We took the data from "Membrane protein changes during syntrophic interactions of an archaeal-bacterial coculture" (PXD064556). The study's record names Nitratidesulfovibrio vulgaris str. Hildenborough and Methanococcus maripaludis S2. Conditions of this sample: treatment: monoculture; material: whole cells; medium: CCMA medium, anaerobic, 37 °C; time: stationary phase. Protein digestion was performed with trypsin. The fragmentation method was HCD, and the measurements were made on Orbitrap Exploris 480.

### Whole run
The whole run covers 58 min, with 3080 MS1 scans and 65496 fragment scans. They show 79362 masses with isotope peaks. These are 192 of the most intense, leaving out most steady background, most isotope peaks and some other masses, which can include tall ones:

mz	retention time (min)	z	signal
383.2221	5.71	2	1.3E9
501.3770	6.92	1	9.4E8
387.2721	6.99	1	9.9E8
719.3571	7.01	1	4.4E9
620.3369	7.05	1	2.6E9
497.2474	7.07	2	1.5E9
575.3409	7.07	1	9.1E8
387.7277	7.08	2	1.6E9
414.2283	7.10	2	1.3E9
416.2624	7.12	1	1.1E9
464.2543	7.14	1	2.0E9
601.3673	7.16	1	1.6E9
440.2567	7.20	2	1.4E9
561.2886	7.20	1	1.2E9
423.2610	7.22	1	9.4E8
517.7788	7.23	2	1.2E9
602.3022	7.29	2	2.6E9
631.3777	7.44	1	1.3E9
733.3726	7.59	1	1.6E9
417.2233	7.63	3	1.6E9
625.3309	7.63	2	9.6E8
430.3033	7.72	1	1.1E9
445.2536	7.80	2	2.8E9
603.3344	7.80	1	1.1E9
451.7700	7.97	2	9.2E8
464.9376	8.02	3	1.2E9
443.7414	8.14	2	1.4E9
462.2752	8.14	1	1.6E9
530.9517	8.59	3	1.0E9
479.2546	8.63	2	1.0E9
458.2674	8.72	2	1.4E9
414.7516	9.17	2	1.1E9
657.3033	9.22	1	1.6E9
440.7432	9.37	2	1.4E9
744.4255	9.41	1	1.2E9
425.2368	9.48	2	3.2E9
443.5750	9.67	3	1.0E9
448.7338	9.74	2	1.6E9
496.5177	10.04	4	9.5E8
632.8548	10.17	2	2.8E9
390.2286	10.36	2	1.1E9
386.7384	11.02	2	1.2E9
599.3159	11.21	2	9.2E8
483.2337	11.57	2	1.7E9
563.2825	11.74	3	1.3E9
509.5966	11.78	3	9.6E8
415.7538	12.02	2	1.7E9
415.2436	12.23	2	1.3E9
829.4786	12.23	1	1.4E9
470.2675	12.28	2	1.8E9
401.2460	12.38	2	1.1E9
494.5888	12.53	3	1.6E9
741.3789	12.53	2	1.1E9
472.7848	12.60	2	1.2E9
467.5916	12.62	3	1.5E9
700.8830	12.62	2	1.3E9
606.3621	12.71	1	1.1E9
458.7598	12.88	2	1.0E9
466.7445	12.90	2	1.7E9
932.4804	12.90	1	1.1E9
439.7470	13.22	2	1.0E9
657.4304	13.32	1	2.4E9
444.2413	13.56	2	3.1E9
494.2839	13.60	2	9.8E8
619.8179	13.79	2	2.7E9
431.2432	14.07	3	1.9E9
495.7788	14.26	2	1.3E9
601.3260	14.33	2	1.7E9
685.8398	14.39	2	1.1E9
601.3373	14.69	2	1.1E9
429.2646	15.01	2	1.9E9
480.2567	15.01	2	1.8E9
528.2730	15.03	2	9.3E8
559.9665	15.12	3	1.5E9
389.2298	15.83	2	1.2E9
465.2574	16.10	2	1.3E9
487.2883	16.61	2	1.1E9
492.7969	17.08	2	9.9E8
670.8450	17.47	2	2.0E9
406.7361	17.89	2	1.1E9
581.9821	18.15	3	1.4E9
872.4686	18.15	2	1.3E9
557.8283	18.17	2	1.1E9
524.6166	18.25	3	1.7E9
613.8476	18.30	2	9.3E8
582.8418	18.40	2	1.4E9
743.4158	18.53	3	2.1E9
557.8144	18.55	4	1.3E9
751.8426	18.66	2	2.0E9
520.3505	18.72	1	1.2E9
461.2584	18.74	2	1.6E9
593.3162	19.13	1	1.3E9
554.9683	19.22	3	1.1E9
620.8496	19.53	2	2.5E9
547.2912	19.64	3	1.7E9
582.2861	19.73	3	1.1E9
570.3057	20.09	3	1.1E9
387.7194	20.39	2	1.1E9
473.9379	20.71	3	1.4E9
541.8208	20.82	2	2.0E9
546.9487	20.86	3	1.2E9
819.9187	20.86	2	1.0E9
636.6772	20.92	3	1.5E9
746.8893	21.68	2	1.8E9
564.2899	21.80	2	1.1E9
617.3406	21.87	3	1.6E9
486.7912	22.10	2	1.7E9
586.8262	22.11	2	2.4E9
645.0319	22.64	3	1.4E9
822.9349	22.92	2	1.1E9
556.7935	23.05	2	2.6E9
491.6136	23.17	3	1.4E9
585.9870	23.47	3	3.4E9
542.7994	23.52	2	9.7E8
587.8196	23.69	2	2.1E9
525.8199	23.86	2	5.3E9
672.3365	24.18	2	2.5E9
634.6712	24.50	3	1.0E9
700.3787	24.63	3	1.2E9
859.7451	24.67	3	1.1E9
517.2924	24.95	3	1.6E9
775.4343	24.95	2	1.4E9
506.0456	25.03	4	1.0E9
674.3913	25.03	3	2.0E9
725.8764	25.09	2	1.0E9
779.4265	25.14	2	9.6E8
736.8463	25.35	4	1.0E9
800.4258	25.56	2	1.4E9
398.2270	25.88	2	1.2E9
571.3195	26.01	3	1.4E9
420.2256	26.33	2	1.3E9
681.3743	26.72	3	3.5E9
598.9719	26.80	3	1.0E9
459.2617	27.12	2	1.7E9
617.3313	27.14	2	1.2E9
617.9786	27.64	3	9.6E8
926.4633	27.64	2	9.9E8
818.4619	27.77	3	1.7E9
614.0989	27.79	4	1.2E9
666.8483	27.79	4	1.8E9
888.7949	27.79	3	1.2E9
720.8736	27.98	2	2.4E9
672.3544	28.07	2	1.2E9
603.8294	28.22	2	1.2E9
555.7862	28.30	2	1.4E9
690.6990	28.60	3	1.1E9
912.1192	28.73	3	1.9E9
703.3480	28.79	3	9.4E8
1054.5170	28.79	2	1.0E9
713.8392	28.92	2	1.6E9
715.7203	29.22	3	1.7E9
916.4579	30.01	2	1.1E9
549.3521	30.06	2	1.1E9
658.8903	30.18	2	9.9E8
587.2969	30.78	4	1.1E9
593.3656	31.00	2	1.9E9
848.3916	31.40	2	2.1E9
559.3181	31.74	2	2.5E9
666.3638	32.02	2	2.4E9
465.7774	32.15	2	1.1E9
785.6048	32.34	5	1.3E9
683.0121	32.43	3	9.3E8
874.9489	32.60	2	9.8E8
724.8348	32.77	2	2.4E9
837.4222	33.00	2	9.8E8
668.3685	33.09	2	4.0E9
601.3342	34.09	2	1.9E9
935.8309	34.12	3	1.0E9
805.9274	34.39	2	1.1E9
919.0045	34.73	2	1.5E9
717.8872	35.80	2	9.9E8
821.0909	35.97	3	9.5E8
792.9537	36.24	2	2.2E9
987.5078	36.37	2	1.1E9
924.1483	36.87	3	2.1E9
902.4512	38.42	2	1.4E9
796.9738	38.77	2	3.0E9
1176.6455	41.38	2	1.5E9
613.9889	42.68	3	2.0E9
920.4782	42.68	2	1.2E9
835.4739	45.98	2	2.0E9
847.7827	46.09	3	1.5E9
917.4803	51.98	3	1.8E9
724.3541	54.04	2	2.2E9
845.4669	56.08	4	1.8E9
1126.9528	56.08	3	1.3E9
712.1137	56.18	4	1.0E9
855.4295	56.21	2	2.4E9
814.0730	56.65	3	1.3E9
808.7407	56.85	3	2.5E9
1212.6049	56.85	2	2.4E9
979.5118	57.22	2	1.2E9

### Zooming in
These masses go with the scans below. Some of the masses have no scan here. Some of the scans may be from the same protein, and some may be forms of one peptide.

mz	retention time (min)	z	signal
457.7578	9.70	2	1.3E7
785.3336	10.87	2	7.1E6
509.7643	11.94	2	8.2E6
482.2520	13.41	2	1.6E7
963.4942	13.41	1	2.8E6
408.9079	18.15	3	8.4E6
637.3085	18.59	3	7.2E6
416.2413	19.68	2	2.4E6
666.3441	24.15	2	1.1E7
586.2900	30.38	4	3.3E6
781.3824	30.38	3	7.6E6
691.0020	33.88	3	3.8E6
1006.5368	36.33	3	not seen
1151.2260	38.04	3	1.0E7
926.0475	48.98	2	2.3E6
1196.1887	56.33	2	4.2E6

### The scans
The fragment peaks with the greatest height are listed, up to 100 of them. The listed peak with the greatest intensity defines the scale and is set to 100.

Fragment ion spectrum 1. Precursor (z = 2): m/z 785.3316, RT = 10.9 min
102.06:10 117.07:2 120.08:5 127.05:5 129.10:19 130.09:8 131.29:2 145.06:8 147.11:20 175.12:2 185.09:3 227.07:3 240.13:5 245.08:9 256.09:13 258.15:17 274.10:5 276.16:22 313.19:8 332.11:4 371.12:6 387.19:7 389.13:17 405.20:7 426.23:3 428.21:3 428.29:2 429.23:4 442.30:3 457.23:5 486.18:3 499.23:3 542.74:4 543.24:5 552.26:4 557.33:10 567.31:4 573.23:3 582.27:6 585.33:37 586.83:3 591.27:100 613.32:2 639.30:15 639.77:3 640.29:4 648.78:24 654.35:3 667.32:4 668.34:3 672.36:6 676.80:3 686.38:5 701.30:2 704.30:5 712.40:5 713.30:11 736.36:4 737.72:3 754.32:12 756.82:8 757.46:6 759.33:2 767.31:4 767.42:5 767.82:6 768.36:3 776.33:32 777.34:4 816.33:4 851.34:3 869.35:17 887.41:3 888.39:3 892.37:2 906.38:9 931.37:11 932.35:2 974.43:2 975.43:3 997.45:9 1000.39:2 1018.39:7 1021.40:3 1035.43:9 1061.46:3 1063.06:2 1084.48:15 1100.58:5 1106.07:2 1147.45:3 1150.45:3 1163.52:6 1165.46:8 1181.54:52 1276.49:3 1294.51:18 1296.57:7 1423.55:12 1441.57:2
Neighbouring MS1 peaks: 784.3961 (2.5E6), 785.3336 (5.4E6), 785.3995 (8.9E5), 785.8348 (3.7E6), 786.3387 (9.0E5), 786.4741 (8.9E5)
Best hit: GSEDPSKDDSFEEK - 0.99
Protein: 2-oxoisovalerate oxidoreductase subunit alpha (vorA, Q6LXS7)
Peak labels: immonium E at 102.06, a2 at 117.07, immonium F at 120.08, b2-H2O at 127.05, y1-H2O at 129.10, y1-NH3 at 130.09, b2 at 145.06, y1 at 147.11, internal PS at 185.09, internal ED-H2O at 227.07, internal ED at 245.08, b3-H2O at 256.09, y2-H2O at 258.15, b3 at 274.10, y2 at 276.16, internal PSK at 313.19, internal SED at 332.11, b4-H2O at 371.12, y3-H2O at 387.19, b4 at 389.13, y3 at 405.20, internal DPSK at 428.21, b5 at 486.18, y8++ at 499.23, y9++ at 542.74, internal PSKDD at 543.24, y4 at 552.26, y10-H2O++ at 582.27, y10++ at 591.27, y5 at 639.30, y11-H2O++ at 639.77, y11++ at 648.78, b7 at 701.30, y12-H2O++ at 704.30, y12++ at 713.30, y6 at 754.32, y13++ at 756.82, parent-H2O++ at 776.33, b8 at 816.33, y7-H2O at 851.34, y7 at 869.35, b9 at 931.37, y8 at 997.45, b10-H2O at 1000.39, b10 at 1018.39, y9 at 1084.48, b11-H2O at 1147.45, y10-H2O at 1163.52, b11 at 1165.46, y10 at 1181.54, b12-H2O at 1276.49, b12 at 1294.51, y11 at 1296.57, b13 at 1423.55

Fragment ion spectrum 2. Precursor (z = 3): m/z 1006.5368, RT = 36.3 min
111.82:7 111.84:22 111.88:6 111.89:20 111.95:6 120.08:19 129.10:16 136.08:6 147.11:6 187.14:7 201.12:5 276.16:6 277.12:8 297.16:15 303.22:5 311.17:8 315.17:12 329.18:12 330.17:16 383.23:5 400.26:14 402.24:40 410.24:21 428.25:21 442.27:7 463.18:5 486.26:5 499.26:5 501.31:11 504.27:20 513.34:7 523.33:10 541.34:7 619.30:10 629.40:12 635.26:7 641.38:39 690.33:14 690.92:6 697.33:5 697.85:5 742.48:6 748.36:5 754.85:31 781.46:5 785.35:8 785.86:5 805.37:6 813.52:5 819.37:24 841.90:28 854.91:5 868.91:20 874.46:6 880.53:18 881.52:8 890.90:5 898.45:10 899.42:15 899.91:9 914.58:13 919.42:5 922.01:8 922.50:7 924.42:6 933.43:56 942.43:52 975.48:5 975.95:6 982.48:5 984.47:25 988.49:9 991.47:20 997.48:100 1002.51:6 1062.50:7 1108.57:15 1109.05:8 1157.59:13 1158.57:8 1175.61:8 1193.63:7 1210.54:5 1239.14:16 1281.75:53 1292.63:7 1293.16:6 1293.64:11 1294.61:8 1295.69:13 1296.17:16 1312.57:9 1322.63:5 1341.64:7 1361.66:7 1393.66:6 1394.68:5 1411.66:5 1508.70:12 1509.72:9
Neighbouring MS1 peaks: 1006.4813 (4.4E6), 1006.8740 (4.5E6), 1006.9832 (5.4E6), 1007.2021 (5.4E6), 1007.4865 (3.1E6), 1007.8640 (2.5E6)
Best hit: VGGTIIYDENIGEFEVPNGVTAIKVPASK - 0.90 / VGGTIIYDENIGDFEIPNGVTAIKVPASK - 0.05
Protein: 2-oxoisovalerate oxidoreductase subunit alpha (vorA, Q6LXS7)
Peak labels, taking the likeliest candidate: immonium F at 120.08, a2 at 129.10, immonium Y at 136.08, y1 at 147.11, b4-H2O at 297.16, internal VPN at 311.17, b4 at 315.17, internal GGTI at 329.18, a5 at 400.26, y4 at 402.24, b5-H2O at 410.24, b5 at 428.25, internal GEFE at 463.18, y5 at 501.31, a6 at 513.34, b6-H2O at 523.33, b6 at 541.34, y6 at 629.40, y13++ at 641.38, y14++ at 690.92, y7 at 742.48, y8 at 813.52, y9 at 914.58, y18++ at 922.01, b10 at 1062.50, y22++ at 1157.59, b11-NH3 at 1158.57, b11 at 1175.61, y23++ at 1239.14, y13 at 1281.75, y24++ at 1295.69, b13 at 1361.66

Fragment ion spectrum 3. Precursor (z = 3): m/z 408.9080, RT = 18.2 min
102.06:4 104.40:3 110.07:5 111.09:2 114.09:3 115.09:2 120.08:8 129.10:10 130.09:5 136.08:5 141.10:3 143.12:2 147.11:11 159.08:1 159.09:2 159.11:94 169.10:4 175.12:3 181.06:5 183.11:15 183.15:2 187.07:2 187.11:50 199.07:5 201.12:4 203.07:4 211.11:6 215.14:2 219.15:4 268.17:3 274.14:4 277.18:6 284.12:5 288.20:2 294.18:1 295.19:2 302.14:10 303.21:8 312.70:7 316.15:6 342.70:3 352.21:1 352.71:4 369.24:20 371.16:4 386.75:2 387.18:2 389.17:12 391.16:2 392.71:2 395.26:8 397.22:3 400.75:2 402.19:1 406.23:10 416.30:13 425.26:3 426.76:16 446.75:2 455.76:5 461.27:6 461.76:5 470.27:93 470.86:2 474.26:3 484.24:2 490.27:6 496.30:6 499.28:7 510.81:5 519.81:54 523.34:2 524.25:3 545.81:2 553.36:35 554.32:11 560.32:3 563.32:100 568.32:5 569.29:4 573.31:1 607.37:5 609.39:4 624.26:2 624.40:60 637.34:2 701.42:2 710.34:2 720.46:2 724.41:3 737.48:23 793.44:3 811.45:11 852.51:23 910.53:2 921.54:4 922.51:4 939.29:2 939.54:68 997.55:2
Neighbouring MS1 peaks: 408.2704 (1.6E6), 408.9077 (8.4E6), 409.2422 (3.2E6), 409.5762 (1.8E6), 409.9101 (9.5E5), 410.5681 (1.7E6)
Best hit: VSVSDIAHIRK - 0.99
Protein: 2-oxoisovalerate oxidoreductase subunit alpha (vorA, Q6LXS7)
Peak labels: immonium H at 110.07, y1-H2O at 129.10, y1-NH3 at 130.09, y1 at 147.11, a2 at 159.11, b2-H2O at 169.10, b2 at 187.11, internal SD at 203.07, b3-H2O at 268.17, internal SVS at 274.14, y4++ at 277.18, internal VSD-H2O at 284.12, internal VSD at 302.14, y2 at 303.21, y5++ at 312.70, internal SDI at 316.15, y6++ at 369.24, internal SVSD at 389.17, y3 at 416.30, y7++ at 426.76, y8-H2O++ at 461.27, y8-NH3++ at 461.76, y8++ at 470.27, y9-H2O++ at 510.81, y9++ at 519.81, y4 at 553.36, y10-H2O++ at 554.32, y10++ at 563.32, y5-NH3 at 607.37, y5 at 624.40, y6-NH3 at 720.46, y6 at 737.48, y7 at 852.51, y8-H2O at 921.54, y8 at 939.54

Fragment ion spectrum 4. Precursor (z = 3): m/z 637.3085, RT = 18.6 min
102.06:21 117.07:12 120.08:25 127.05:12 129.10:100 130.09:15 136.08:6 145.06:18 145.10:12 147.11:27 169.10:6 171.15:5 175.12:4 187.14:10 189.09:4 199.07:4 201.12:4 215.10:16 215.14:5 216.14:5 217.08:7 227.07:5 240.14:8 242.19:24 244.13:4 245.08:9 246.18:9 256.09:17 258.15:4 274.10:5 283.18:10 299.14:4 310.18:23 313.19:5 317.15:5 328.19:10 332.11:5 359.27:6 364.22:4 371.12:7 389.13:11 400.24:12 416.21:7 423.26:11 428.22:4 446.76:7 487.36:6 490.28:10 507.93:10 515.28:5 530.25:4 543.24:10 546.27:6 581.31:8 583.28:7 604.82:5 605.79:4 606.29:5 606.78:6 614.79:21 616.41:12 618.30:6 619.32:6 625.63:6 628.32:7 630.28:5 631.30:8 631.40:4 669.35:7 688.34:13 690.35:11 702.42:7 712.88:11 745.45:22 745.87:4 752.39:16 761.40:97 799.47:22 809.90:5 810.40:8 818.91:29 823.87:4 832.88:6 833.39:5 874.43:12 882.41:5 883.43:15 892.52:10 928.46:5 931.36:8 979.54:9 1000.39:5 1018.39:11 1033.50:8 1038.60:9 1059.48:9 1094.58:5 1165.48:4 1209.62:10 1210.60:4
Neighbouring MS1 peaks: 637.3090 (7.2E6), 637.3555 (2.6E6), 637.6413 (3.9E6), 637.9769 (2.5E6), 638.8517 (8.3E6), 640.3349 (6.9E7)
Against scan 1, this peptide measures about 340.26 Da heavier. Recurring here: scan 1's b2, b3, b4, b9, b10, b11 and y1. Moved by the same mass: scan 1's y2 to 616.41 (y5 here), y3 to 745.45 (y6 here), y4 to 892.52 (y7 here), y5 to 979.54 (y8 here), y6 to 1094.58 (y9 here).
Best hit: GSEDPSKDDSFEEKLVK - 0.99
Protein: 2-oxoisovalerate oxidoreductase subunit alpha (vorA, Q6LXS7)
Peak labels: immonium E at 102.06, a2 at 117.07, immonium F at 120.08, b2-H2O at 127.05, y1-H2O at 129.10, y1-NH3 at 130.09, b2 at 145.06, y1 at 147.11, internal SK at 216.14, internal ED-H2O at 227.07, internal EK-H2O at 240.14, internal KL at 242.19, internal KD at 244.13, internal ED at 245.08, y2 at 246.18, b3-H2O at 256.09, internal EK at 258.15, b3 at 274.10, internal PSK at 313.19, internal SED at 332.11, y3 at 359.27, y6-H2O++ at 364.22, b4-H2O at 371.12, b4 at 389.13, internal DPSK at 428.22, y7++ at 446.76, y4 at 487.36, y8++ at 490.28, y14+++ at 546.27, y5 at 616.41, y16+++ at 618.30, internal PSKDDS at 630.28, parent-H2O+++ at 631.30, y11++ at 669.35, y12++ at 712.88, y6 at 745.45, y13-H2O++ at 752.39, y13++ at 761.40, y14-H2O++ at 809.90, y14-NH3++ at 810.40, y14++ at 818.91, b15-H2O++ at 823.87, b15++ at 832.88, y15-H2O++ at 874.43, b16++ at 882.41, y15++ at 883.43, y7 at 892.52, b9 at 931.36, y8 at 979.54, b10-H2O at 1000.39, b10 at 1018.39, y9 at 1094.58, b11 at 1165.48, y10 at 1209.62

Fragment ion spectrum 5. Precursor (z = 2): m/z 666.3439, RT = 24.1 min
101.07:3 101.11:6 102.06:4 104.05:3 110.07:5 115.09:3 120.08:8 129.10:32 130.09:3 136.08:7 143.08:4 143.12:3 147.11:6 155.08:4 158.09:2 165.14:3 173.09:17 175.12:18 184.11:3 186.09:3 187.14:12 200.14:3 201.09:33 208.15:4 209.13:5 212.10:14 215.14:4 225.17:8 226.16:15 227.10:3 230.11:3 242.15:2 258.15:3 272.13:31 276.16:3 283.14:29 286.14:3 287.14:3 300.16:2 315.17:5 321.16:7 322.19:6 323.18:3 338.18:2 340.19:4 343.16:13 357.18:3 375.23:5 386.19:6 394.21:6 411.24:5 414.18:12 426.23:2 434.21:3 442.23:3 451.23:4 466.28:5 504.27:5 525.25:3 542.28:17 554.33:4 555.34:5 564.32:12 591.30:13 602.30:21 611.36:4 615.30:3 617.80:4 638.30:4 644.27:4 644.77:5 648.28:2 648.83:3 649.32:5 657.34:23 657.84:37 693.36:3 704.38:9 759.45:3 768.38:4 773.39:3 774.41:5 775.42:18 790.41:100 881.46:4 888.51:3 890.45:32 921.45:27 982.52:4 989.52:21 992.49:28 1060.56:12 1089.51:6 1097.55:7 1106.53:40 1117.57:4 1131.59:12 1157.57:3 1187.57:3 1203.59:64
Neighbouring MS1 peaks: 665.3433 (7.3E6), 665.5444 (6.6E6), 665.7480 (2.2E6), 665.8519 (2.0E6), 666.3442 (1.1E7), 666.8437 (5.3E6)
Best hit: KPNAMPEIFER - 0.99
Protein: 2-oxoisovalerate oxidoreductase subunit alpha (vorA, Q6LXS7)
Peak labels: a1 at 101.11, immonium E at 102.06, immonium M at 104.05, immonium F at 120.08, y1-NH3 at 158.09, y1 at 175.12, internal PN-CO at 184.11, internal NA at 186.09, b2-H2O at 208.15, b2-NH3 at 209.13, internal PN at 212.10, b2 at 226.16, internal PE at 227.10, internal PNA at 283.14, y2-NH3 at 287.14, b3-H2O at 322.19, b3-NH3 at 323.18, b4-NH3 at 394.21, b4 at 411.24, internal PNAM at 414.18, y3-NH3 at 434.21, y3 at 451.23, b5-NH3 at 525.25, b5 at 542.28, y4 at 564.32, y10++ at 602.30, parent-H2O++ at 657.34, parent-NH3++ at 657.84, y5 at 693.36, b7 at 768.38, y6-NH3 at 773.39, y6 at 790.41, b8 at 881.46, y7 at 921.45, y8 at 992.49, y9-NH3 at 1089.51, y9 at 1106.53, b10 at 1157.57, y10 at 1203.59

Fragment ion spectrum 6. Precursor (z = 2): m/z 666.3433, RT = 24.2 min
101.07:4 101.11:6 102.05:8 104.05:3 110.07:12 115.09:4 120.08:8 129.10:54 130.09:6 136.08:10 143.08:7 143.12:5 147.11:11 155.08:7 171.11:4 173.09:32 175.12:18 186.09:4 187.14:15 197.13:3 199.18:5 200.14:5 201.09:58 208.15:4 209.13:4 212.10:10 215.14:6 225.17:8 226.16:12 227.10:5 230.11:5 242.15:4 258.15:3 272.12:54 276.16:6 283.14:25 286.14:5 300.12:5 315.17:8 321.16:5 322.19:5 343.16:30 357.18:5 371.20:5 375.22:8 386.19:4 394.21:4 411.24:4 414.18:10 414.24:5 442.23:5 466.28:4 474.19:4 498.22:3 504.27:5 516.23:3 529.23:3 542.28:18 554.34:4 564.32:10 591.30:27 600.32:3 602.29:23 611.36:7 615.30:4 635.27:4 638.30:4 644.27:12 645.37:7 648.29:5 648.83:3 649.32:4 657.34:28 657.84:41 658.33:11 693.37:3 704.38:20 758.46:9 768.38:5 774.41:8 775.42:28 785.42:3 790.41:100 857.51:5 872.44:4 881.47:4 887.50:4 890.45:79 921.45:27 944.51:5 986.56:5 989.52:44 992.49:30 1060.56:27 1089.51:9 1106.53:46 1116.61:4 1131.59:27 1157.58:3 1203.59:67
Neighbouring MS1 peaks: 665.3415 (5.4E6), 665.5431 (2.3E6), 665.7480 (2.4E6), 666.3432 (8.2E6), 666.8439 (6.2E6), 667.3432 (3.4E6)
Same precursor as scan 5 and at about the same time. Shared peaks include scan 5's y4, y5, y6, y7, y8, y9, y10 and y10++.
Best hit: KPNAMPEIFER - 0.99
Protein: 2-oxoisovalerate oxidoreductase subunit alpha (vorA, Q6LXS7)
Peak labels: a1 at 101.11, immonium E at 102.05, immonium M at 104.05, immonium F at 120.08, y1 at 175.12, b2-H2O at 208.15, b2-NH3 at 209.13, b2 at 226.16, internal PNA at 283.14, b3-H2O at 322.19, b4-NH3 at 394.21, b4 at 411.24, b5 at 542.28, y4 at 564.32, y10++ at 602.29, parent-H2O++ at 657.34, parent-NH3++ at 657.84, y5 at 693.37, b7 at 768.38, y6 at 790.41, b8 at 881.47, y7 at 921.45, y8 at 992.49, y9-NH3 at 1089.51, y9 at 1106.53, b10 at 1157.58, y10 at 1203.59
Apparently also in the isolation window: DTQEVLSVNVAR, 2+, precursor 665.85. Ions: b4 at 474.19, y6 at 645.37, y7 at 758.46, b8 at 872.44

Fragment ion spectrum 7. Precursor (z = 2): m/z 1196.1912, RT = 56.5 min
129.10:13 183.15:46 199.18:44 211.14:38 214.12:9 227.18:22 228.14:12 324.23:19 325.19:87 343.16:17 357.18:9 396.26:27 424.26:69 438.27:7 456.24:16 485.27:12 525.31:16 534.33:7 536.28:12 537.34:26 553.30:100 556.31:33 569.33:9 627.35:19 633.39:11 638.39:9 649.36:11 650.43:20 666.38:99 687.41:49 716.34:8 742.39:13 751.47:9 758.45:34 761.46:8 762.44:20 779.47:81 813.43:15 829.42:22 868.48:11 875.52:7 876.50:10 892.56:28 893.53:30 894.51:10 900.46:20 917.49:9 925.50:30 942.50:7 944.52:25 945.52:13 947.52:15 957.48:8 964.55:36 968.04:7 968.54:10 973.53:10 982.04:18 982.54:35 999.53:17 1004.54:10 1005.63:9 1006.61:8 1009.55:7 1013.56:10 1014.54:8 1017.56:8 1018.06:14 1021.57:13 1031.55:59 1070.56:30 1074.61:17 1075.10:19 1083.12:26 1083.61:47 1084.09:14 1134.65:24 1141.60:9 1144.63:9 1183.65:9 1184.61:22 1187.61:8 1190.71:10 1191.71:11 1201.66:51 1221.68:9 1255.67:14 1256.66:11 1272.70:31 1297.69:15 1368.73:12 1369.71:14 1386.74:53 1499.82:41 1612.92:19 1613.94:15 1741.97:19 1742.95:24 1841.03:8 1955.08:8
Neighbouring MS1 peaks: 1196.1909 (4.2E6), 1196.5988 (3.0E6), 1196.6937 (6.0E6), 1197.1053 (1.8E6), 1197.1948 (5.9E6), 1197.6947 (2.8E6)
Best hit: LIPINVEILNAGISWAKENLAL - 0.99
Protein: 2-oxoisovalerate oxidoreductase subunit alpha (vorA, Q6LXS7)
Peak labels: a2 at 199.18, b2 at 227.18, b3 at 324.23, internal PIN at 325.19, internal NVE at 343.16, internal ENL at 357.18, internal PINV at 424.26, internal IPIN at 438.27, internal KENL at 485.27, b5-NH3 at 534.33, internal PINVE at 553.30, b6-NH3 at 633.39, b6 at 650.43, internal PINVEI at 666.38, y6 at 687.41, a7 at 751.47, y7 at 758.45, b7-H2O at 761.46, b7-NH3 at 762.44, b7 at 779.47, b8-NH3 at 875.52, b8 at 892.56, y8 at 944.52, b9 at 1005.63, y9-H2O at 1013.56, y9-NH3 at 1014.54, y9 at 1031.55, y20++ at 1083.12, y20++ iso1 at 1083.61, y10 at 1144.63, y11-H2O at 1183.65, y11-NH3 at 1184.61, b11 at 1190.71, b11 iso1 at 1191.71, y11 at 1201.66, y12-NH3 at 1255.67, y12 at 1272.70, y13-H2O at 1368.73, y13-NH3 at 1369.71, y13 at 1386.74, y14 at 1499.82, y15 at 1612.92, y16 at 1741.97, y17 at 1841.03, y18 at 1955.08

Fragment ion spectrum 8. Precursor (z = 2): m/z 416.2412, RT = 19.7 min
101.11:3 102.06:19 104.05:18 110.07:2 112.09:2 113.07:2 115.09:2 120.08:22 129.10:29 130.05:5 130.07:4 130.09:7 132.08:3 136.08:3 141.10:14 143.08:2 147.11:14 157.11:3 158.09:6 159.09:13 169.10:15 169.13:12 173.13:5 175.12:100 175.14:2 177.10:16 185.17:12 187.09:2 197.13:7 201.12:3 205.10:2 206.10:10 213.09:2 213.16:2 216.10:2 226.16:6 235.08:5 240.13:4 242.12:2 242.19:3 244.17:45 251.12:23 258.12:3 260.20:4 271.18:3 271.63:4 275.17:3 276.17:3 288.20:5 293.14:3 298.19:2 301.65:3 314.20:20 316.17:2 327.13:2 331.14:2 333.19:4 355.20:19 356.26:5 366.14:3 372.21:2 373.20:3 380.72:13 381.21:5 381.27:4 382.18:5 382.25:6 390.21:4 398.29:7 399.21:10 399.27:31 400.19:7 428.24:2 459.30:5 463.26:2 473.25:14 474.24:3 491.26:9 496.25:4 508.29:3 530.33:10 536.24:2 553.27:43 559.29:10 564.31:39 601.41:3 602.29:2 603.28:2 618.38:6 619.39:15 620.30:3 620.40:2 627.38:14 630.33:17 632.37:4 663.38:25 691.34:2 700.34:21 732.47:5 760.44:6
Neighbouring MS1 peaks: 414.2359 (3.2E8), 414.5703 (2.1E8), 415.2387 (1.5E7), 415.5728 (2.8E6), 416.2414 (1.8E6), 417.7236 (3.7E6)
Best hit: APVFIER - 0.85
Protein: 2-oxoisovalerate oxidoreductase subunit alpha (vorA, Q6LXS7)
Peak labels: immonium E at 102.06, immonium R-NH3 at 112.09, immonium F at 120.08, a2 at 141.10, y1-H2O at 157.11, y1-NH3 at 158.09, b2 at 169.10, y1 at 175.12, y6-NH3++ at 372.21, y6++ at 380.72, y4 at 564.31, y5 at 663.38, y6 at 760.44
Apparently also in the isolation window: KFNTEAWEPK, 3+, precursor 417.21. Ions: y1 at 147.11, y2 at 244.17, b2 at 276.17, b3 at 390.21, b4 at 491.26, y4 at 559.29, b5 at 620.30, y5 at 630.33, b6 at 691.34

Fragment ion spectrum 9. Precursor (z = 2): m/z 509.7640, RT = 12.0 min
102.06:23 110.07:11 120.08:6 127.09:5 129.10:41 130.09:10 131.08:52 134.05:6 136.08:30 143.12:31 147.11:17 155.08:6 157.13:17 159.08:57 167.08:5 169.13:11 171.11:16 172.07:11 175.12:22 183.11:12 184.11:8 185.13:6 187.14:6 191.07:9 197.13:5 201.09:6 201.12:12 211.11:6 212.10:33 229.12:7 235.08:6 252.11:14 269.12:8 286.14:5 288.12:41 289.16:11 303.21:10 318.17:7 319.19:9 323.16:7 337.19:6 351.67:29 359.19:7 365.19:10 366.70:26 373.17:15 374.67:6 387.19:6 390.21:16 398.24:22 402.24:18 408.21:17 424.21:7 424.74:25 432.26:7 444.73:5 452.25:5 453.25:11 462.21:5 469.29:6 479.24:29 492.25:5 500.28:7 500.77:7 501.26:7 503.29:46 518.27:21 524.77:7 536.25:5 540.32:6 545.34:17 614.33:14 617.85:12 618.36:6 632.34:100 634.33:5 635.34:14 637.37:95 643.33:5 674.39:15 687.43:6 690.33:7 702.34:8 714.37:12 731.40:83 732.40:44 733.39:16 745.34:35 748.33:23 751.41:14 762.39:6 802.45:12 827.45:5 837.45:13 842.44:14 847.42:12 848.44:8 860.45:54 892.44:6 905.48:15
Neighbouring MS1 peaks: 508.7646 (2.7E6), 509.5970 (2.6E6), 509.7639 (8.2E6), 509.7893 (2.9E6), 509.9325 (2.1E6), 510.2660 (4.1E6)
Best hit: SAEVETLNR - 0.99
Protein: 2-oxoisovalerate oxidoreductase subunit alpha (vorA, Q6LXS7)
Peak labels: immonium E at 102.06, a2 at 131.08, b2 at 159.08, y1 at 175.12, b3 at 288.12, y2 at 289.16, b4 at 387.19, y3 at 402.24, y4 at 503.29, y5-H2O at 614.33, y5 at 632.34, y6 at 731.40, y7-H2O at 842.44, y7 at 860.45
Apparently also in the isolation window: RNHLNPNYELEK, 3+, precursor 509.60. Ions: y1 at 147.11, b3 at 408.21, b5 at 635.34, b6 at 732.40, y7 at 892.44

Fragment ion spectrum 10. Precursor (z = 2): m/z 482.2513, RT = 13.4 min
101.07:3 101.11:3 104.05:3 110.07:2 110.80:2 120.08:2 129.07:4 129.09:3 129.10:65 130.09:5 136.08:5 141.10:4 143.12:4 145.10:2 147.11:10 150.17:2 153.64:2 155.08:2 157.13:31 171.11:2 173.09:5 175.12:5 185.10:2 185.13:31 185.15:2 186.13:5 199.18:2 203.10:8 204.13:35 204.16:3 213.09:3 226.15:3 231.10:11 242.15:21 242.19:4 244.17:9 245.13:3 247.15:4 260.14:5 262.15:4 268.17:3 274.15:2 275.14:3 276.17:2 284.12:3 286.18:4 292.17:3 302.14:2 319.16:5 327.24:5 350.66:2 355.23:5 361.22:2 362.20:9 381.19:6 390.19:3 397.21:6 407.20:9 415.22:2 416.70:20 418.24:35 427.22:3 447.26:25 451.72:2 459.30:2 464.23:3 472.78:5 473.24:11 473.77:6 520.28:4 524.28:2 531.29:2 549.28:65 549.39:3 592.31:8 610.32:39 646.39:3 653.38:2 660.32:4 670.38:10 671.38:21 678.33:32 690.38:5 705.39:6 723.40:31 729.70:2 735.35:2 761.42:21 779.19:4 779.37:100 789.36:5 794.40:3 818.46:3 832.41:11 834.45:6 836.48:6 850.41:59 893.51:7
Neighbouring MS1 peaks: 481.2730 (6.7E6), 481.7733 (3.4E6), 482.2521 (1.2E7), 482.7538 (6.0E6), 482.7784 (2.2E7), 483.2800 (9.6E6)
Best hit: IATEMGVSR - 0.99
Protein: 2-oxoisovalerate oxidoreductase subunit alpha (vorA, Q6LXS7)
Peak labels: immonium M at 104.05, internal AT-CO at 145.10, internal AT-H2O at 155.08, a2 at 157.13, internal AT at 173.09, y1 at 175.12, b2 at 185.13, internal TE-CO at 203.10, internal TE-H2O at 213.09, internal TE at 231.10, y2-NH3 at 245.13, y2 at 262.15, b3-H2O at 268.17, internal ATE-H2O at 284.12, b3 at 286.18, internal ATE at 302.14, y3 at 361.22, y7-H2O++ at 381.19, y7++ at 390.19, b4-H2O at 397.21, b4 at 415.22, y8-H2O++ at 416.70, y4 at 418.24, parent-H2O++ at 473.24, y5 at 549.28, y6-H2O at 660.32, y6 at 678.33, y7 at 779.37, y8-H2O at 832.41, y8 at 850.41
Apparently also in the isolation window: AGLIKYDGK, 2+, precursor 482.78. Ions: b2 at 129.07, y1 at 147.11, y2 at 204.13, b3 at 242.15, y3 at 319.16, b4 at 355.23, y5 at 610.32, y6 at 723.40, b7 at 761.42, y8 at 893.51

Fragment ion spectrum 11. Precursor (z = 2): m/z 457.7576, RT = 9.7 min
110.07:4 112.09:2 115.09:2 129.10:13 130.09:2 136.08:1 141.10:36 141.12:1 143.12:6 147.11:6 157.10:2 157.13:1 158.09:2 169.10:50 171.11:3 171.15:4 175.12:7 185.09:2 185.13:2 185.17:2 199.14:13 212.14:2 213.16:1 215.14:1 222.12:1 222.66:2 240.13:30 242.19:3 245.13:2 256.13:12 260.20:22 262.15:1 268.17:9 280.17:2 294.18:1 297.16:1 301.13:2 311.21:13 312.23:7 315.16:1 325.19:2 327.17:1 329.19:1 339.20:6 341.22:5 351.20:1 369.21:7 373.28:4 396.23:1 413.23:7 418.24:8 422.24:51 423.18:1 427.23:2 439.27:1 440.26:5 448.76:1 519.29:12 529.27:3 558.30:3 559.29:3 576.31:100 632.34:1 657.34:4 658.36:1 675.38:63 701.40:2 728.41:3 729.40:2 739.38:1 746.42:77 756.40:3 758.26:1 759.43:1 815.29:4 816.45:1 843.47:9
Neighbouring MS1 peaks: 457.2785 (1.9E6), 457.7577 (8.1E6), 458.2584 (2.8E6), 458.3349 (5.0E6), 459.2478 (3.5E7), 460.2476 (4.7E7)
Best hit: APAVGTGVSR - 0.99
Protein: 2-oxoisovalerate oxidoreductase subunit alpha (vorA, Q6LXS7)
Peak labels: immonium R-NH3 at 112.09, internal VG-CO at 129.10, a2 at 141.10, internal AV-CO at 143.12, internal VG at 157.10, y1-NH3 at 158.09, b2 at 169.10, internal AV at 171.11, y1 at 175.12, a3 at 212.14, b3-H2O at 222.12, b3 at 240.13, y2-NH3 at 245.13, y2 at 262.15, internal PAV at 268.17, a4 at 311.21, internal VGTG at 315.16, internal PAVG at 325.19, y7-H2O++ at 329.19, b4 at 339.20, b5 at 396.23, y9-H2O++ at 413.23, y4 at 418.24, y9++ at 422.24, y5 at 519.29, y6-H2O at 558.30, y6 at 576.31, y7-NH3 at 658.36, y7 at 675.38, y8-H2O at 728.41, y8 at 746.42, y9 at 843.47

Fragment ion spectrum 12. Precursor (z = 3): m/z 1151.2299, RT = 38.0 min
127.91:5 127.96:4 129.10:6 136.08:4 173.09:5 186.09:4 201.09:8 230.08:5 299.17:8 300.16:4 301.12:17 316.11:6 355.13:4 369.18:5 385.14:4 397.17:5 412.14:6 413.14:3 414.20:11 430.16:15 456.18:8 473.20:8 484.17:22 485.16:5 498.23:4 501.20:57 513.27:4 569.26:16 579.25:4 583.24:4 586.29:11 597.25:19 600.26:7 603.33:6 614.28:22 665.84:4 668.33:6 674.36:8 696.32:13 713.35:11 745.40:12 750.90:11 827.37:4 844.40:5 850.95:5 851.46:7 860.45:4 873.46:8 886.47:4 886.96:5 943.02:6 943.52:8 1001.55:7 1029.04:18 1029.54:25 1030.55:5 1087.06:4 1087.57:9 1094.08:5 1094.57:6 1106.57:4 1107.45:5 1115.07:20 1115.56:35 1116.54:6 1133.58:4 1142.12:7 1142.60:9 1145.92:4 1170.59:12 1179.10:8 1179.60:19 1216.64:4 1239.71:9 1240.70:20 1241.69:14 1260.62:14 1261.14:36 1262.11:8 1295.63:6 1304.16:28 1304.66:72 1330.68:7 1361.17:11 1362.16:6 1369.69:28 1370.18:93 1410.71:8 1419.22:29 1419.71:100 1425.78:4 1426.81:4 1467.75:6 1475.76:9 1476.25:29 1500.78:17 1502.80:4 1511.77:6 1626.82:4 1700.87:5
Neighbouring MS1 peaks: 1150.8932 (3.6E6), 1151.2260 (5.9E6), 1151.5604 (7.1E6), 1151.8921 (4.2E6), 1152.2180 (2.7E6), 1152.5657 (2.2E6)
Best hit: AEDNAIVMSYQGDGDLASIGLNETLQAANRGEK isolated at M+1 - 0.50 / AEDNAIVMSYQGDGDLASIGLNETIQAANRGEK isolated at M+1 - 0.50
Protein: 2-oxoisovalerate oxidoreductase subunit alpha (vorA, Q6LXS7)
Peak labels, taking the likeliest candidate: y1-H2O at 129.10, immonium Y at 136.08, a2 at 173.09, b2 at 201.09, internal GDG at 230.08, internal NAI at 299.17, internal DLA at 300.16, internal DNA at 301.12, b3 at 316.11, b4-H2O at 412.14, b4-NH3 at 413.14, internal DNAI at 414.20, b4 at 430.16, a5 at 473.20, b5-NH3 at 484.17, b5 at 501.20, y5-NH3 at 586.29, b6-NH3 at 597.25, y5 at 603.33, b6 at 614.28, y12++ at 665.84, y6 at 674.36, b7-NH3 at 696.32, b7 at 713.35, y7 at 745.40, y14++ at 750.90, b8-NH3 at 827.37, b8 at 844.40, y16++ at 850.95, y16++ iso1 at 851.46, y8 at 873.46, y17++ at 886.47, y18++ at 943.02, y18++ iso1 at 943.52, y20++ at 1029.04, y20++ iso1 at 1029.54, y10 at 1087.57, y22-NH3++ at 1106.57, y22++ at 1115.07, y23-NH3++ at 1170.59, y23++ at 1179.10, y23++ iso1 at 1179.60, y11 at 1216.64, y24++ at 1260.62, y25-NH3++ at 1295.63, y25++ at 1304.16, y25++ iso1 at 1304.66, y12 at 1330.68, y28++ at 1475.76, y28++ iso1 at 1476.25, y14 at 1500.78, y16 at 1700.87

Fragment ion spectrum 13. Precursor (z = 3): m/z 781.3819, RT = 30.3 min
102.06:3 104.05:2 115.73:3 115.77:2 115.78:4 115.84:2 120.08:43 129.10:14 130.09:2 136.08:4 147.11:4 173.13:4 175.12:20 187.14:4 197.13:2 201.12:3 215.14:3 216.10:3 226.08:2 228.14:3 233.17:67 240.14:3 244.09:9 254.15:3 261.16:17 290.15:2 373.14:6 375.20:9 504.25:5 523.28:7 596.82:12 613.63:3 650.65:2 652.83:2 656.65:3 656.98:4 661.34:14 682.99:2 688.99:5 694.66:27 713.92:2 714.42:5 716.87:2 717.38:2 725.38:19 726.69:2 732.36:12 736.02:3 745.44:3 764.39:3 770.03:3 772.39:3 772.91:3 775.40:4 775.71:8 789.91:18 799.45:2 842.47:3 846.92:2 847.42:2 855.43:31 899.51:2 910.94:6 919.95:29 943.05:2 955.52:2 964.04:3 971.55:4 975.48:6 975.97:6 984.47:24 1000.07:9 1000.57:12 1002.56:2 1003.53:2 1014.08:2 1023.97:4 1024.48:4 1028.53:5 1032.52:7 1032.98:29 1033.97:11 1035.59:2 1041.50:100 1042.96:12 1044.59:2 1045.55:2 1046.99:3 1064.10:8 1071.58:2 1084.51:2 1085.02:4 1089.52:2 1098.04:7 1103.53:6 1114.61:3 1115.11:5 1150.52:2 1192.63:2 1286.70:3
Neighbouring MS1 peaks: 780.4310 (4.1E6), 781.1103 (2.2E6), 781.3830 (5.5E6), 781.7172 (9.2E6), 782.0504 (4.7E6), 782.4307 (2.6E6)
Best hit: FINEEMEKEFPLQNFRDR - 0.99
Protein: 2-oxoisovalerate oxidoreductase subunit alpha (vorA, Q6LXS7)
Peak labels: immonium E at 102.06, immonium M at 104.05, immonium F at 120.08, y1 at 175.12, internal NE-CO at 216.10, internal NE-H2O at 226.08, internal IN at 228.14, a2 at 233.17, internal NE at 244.09, b2 at 261.16, y2 at 290.15, internal NEE at 373.14, b3 at 375.20, b4 at 504.25, y8++ at 523.28, y9++ at 596.82, y10-NH3++ at 652.83, y15+++ at 656.65, y15+++ iso1 at 656.98, y10++ at 661.34, y16+++ at 694.66, y11-NH3++ at 716.87, y11++ at 725.38, y17+++ at 732.36, parent-NH3+++ at 775.71, y12++ at 789.91, y13-NH3++ at 846.92, y13-NH3++ iso1 at 847.42, y13++ at 855.43, y14-H2O++ at 910.94, y14++ at 919.95, y15-NH3++ at 975.97, y15++ at 984.47, y8-NH3 at 1028.53, y16-NH3++ at 1032.98, y16++ at 1041.50, y8 at 1045.55, b17++ at 1084.51, b17++ iso1 at 1085.02, y17-NH3++ at 1089.52, y17++ at 1098.04, b9 at 1150.52, y9 at 1192.63

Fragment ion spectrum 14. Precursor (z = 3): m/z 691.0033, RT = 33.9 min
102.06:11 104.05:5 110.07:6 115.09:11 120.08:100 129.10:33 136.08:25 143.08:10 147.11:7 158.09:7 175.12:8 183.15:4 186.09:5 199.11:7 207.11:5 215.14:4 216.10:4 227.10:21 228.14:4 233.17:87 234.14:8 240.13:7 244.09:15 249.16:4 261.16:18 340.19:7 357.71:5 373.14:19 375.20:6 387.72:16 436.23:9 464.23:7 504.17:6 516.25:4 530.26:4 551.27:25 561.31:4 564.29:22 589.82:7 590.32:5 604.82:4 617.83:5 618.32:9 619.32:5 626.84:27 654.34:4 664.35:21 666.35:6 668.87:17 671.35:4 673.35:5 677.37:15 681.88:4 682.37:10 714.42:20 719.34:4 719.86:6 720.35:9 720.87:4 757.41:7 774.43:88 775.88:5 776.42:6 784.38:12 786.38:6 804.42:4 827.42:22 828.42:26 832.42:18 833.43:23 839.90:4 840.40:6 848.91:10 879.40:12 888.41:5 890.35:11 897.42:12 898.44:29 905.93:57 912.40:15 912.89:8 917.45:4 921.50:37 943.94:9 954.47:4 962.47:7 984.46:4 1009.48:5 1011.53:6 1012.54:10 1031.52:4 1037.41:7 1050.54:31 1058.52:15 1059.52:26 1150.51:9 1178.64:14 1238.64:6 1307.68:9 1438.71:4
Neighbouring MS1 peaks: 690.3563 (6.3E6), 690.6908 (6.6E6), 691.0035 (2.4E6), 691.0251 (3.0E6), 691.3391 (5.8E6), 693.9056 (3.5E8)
Compared with scan 13, the neutral mass is about 271.14 Da lighter. The peaks in common include that scan's b2, b3, b9 and y1. Moved by the same mass, divided by the ion's charge: scan 13's y8 to 774.43 (y6 here), y8++ to 387.72 (y6++ here), y9 to 921.50 (y7 here), y11++ to 589.82 (y9++ here), y12++ to 654.34 (y10++ here).
Best hit: FINEEMEKEFPLQNFR - 0.99
Protein: 2-oxoisovalerate oxidoreductase subunit alpha (vorA, Q6LXS7)
Peak labels: immonium E at 102.06, immonium M at 104.05, immonium F at 120.08, y1-NH3 at 158.09, y1 at 175.12, internal NE-CO at 216.10, internal IN at 228.14, a2 at 233.17, internal NE at 244.09, b2 at 261.16, internal NEE at 373.14, b3 at 375.20, y6++ at 387.72, y3 at 436.23, internal NEEM at 504.17, y4 at 564.29, y9++ at 589.82, y10++ at 654.34, y5 at 677.37, y11++ at 719.86, y11++ iso1 at 720.35, y6-NH3 at 757.41, y6 at 774.43, y12-NH3++ at 775.88, y12++ at 784.38, y13-H2O++ at 839.90, y13-H2O++ iso1 at 840.40, y13++ at 848.91, y14-NH3++ at 897.42, y14++ at 905.93, y7 at 921.50, y15++ at 962.47, y8 at 1050.54, b9 at 1150.51, y9 at 1178.64, y10 at 1307.68, y11 at 1438.71
Apparently also in the isolation window: AAEDKFGLPEIAYISTESK, 3+, precursor 690.36. Ions: b2 at 143.08, y1 at 147.11, y2 at 234.14, y4 at 464.23, y5 at 551.27, y6 at 664.35, b7 at 719.34, y7 at 827.42, b8 at 832.42, y9 at 1011.53, b10 at 1058.52

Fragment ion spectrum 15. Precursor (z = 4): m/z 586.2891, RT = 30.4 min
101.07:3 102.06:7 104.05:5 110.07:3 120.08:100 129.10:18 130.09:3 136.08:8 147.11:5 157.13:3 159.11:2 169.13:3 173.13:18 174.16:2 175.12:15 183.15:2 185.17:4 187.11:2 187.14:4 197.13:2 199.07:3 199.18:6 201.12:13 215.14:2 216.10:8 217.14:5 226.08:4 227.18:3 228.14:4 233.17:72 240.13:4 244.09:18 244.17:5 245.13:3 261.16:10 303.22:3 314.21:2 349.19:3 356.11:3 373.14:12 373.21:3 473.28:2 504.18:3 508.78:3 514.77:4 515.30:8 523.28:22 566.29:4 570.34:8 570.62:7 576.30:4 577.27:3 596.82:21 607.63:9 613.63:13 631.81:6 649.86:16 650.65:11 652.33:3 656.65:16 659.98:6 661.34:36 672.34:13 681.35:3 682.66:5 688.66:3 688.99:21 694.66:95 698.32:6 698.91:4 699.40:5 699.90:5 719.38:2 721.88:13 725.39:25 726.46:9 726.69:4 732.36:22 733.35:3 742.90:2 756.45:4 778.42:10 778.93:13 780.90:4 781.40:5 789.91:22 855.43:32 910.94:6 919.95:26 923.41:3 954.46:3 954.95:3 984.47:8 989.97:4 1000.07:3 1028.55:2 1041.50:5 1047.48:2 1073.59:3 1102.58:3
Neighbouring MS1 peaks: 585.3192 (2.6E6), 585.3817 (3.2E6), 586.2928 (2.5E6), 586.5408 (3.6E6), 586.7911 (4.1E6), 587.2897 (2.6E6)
Same neutral mass as scan 13, in a different charge state and at about the same time. The peaks in common include scan 13's y12++, y13++, y14++, y15++, y15+++, y16++, y16+++ and y17+++.
Best hit: FINEEMEKEFPLQNFRDR - 0.99
Protein: 2-oxoisovalerate oxidoreductase subunit alpha (vorA, Q6LXS7)
Peak labels: immonium Q at 101.07, immonium E at 102.06, immonium M at 104.05, immonium F at 120.08, y1 at 175.12, internal NE-CO at 216.10, internal NE-H2O at 226.08, internal IN at 228.14, a2 at 233.17, internal NE at 244.09, b2 at 261.16, y8+++ at 349.19, internal NEE at 373.14, internal NEEM at 504.18, y8-NH3++ at 514.77, y8++ at 523.28, y13+++ at 570.62, y9++ at 596.82, y14+++ at 613.63, y10-H2O++ at 652.33, y15+++ at 656.65, y10++ at 661.34, y16+++ at 694.66, y11++ at 725.39, y17+++ at 732.36, y12-H2O++ at 780.90, y12-NH3++ at 781.40, y12++ at 789.91, y13++ at 855.43, y14-H2O++ at 910.94, y14++ at 919.95, y15++ at 984.47, y16++ at 1041.50

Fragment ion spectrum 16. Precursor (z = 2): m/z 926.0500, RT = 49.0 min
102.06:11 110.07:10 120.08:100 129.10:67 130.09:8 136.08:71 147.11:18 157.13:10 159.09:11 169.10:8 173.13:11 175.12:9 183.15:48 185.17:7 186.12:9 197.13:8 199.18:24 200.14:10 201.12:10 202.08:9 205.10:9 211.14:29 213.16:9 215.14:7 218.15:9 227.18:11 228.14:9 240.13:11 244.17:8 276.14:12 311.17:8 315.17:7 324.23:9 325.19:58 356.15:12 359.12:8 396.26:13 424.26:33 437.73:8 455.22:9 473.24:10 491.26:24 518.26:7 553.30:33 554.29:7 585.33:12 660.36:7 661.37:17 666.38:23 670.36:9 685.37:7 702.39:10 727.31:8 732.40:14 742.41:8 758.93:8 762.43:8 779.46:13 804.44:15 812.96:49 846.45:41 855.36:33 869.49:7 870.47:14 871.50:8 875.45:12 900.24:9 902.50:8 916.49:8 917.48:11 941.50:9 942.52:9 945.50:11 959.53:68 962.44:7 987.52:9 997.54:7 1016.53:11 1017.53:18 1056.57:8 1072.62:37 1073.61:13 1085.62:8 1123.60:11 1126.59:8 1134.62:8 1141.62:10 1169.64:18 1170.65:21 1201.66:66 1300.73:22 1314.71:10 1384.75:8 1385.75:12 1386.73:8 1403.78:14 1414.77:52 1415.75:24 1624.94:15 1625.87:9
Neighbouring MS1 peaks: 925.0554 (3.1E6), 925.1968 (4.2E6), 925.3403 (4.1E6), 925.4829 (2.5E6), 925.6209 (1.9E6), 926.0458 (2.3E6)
Relative to scan 7, this peptide measures about 540.28 Da lighter. Recurring here: scan 7's b2, b3 and b7. Moved by the same mass: scan 7's y9 to 491.26 (y4 here), y11 to 661.37 (y6 here), y12 to 732.40 (y7 here), y13 to 846.45 (y8 here), y14 to 959.53 (y9 here).
Best hit: LIPINVEILNAGISWAK - 0.99
Protein: 2-oxoisovalerate oxidoreductase subunit alpha (vorA, Q6LXS7)
Peak labels: immonium E at 102.06, y1-H2O at 129.10, y1-NH3 at 130.09, y1 at 147.11, immonium W at 159.09, a2 at 199.18, y2-H2O at 200.14, y2-NH3 at 201.12, y2 at 218.15, b2 at 227.18, b3 at 324.23, internal PIN at 325.19, internal PINV at 424.26, y4 at 491.26, internal PINVE at 553.30, y6 at 661.37, internal PINVEI at 666.38, y7 at 732.40, b7-NH3 at 762.43, b7 at 779.46, y15-NH3++ at 804.44, y15++ at 812.96, y8 at 846.45, y16++ at 869.49, y9-NH3 at 942.52, y9 at 959.53, y10 at 1072.62, y11 at 1201.66, y12 at 1300.73, y13 at 1414.77, y15 at 1624.94

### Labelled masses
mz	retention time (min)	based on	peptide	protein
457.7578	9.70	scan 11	APAVGTGVSR	vorA
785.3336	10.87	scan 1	GSEDPSKDDSFEEK	vorA
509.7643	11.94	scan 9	SAEVETLNR	vorA
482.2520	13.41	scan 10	IATEMGVSR	vorA
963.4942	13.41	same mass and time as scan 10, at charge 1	IATEMGVSR	vorA
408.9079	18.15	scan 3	VSVSDIAHIRK	vorA
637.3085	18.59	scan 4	GSEDPSKDDSFEEKLVK	vorA
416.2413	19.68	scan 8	APVFIER	vorA
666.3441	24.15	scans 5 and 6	KPNAMPEIFER	vorA
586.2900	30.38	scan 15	FINEEMEKEFPLQNFRDR	vorA
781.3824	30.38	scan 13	FINEEMEKEFPLQNFRDR	vorA
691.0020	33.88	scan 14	FINEEMEKEFPLQNFR	vorA
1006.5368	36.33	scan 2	VGGTIIYDENIGEFEVPNGVTAIKVPASK	vorA
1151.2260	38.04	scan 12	AEDNAIVMSYQGDGDLASIGLNETLQAANRGEK isolated at M+1 (I or L uncertain)	vorA
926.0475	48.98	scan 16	LIPINVEILNAGISWAK	vorA
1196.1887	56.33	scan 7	LIPINVEILNAGISWAKENLAL	vorA

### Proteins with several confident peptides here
- Scans 1, 2, 3, 4, 5, 6, 7, 8, 9, 10, 11, 12, 13, 14, 15 and 16: 14 peptides of 2-oxoisovalerate oxidoreductase subunit alpha (vorA, Q6LXS7). These scans cover residues 11-21, 86-128, 183-200, 241-267, 287-303, 384-421 and 458-479 of its 479 residues.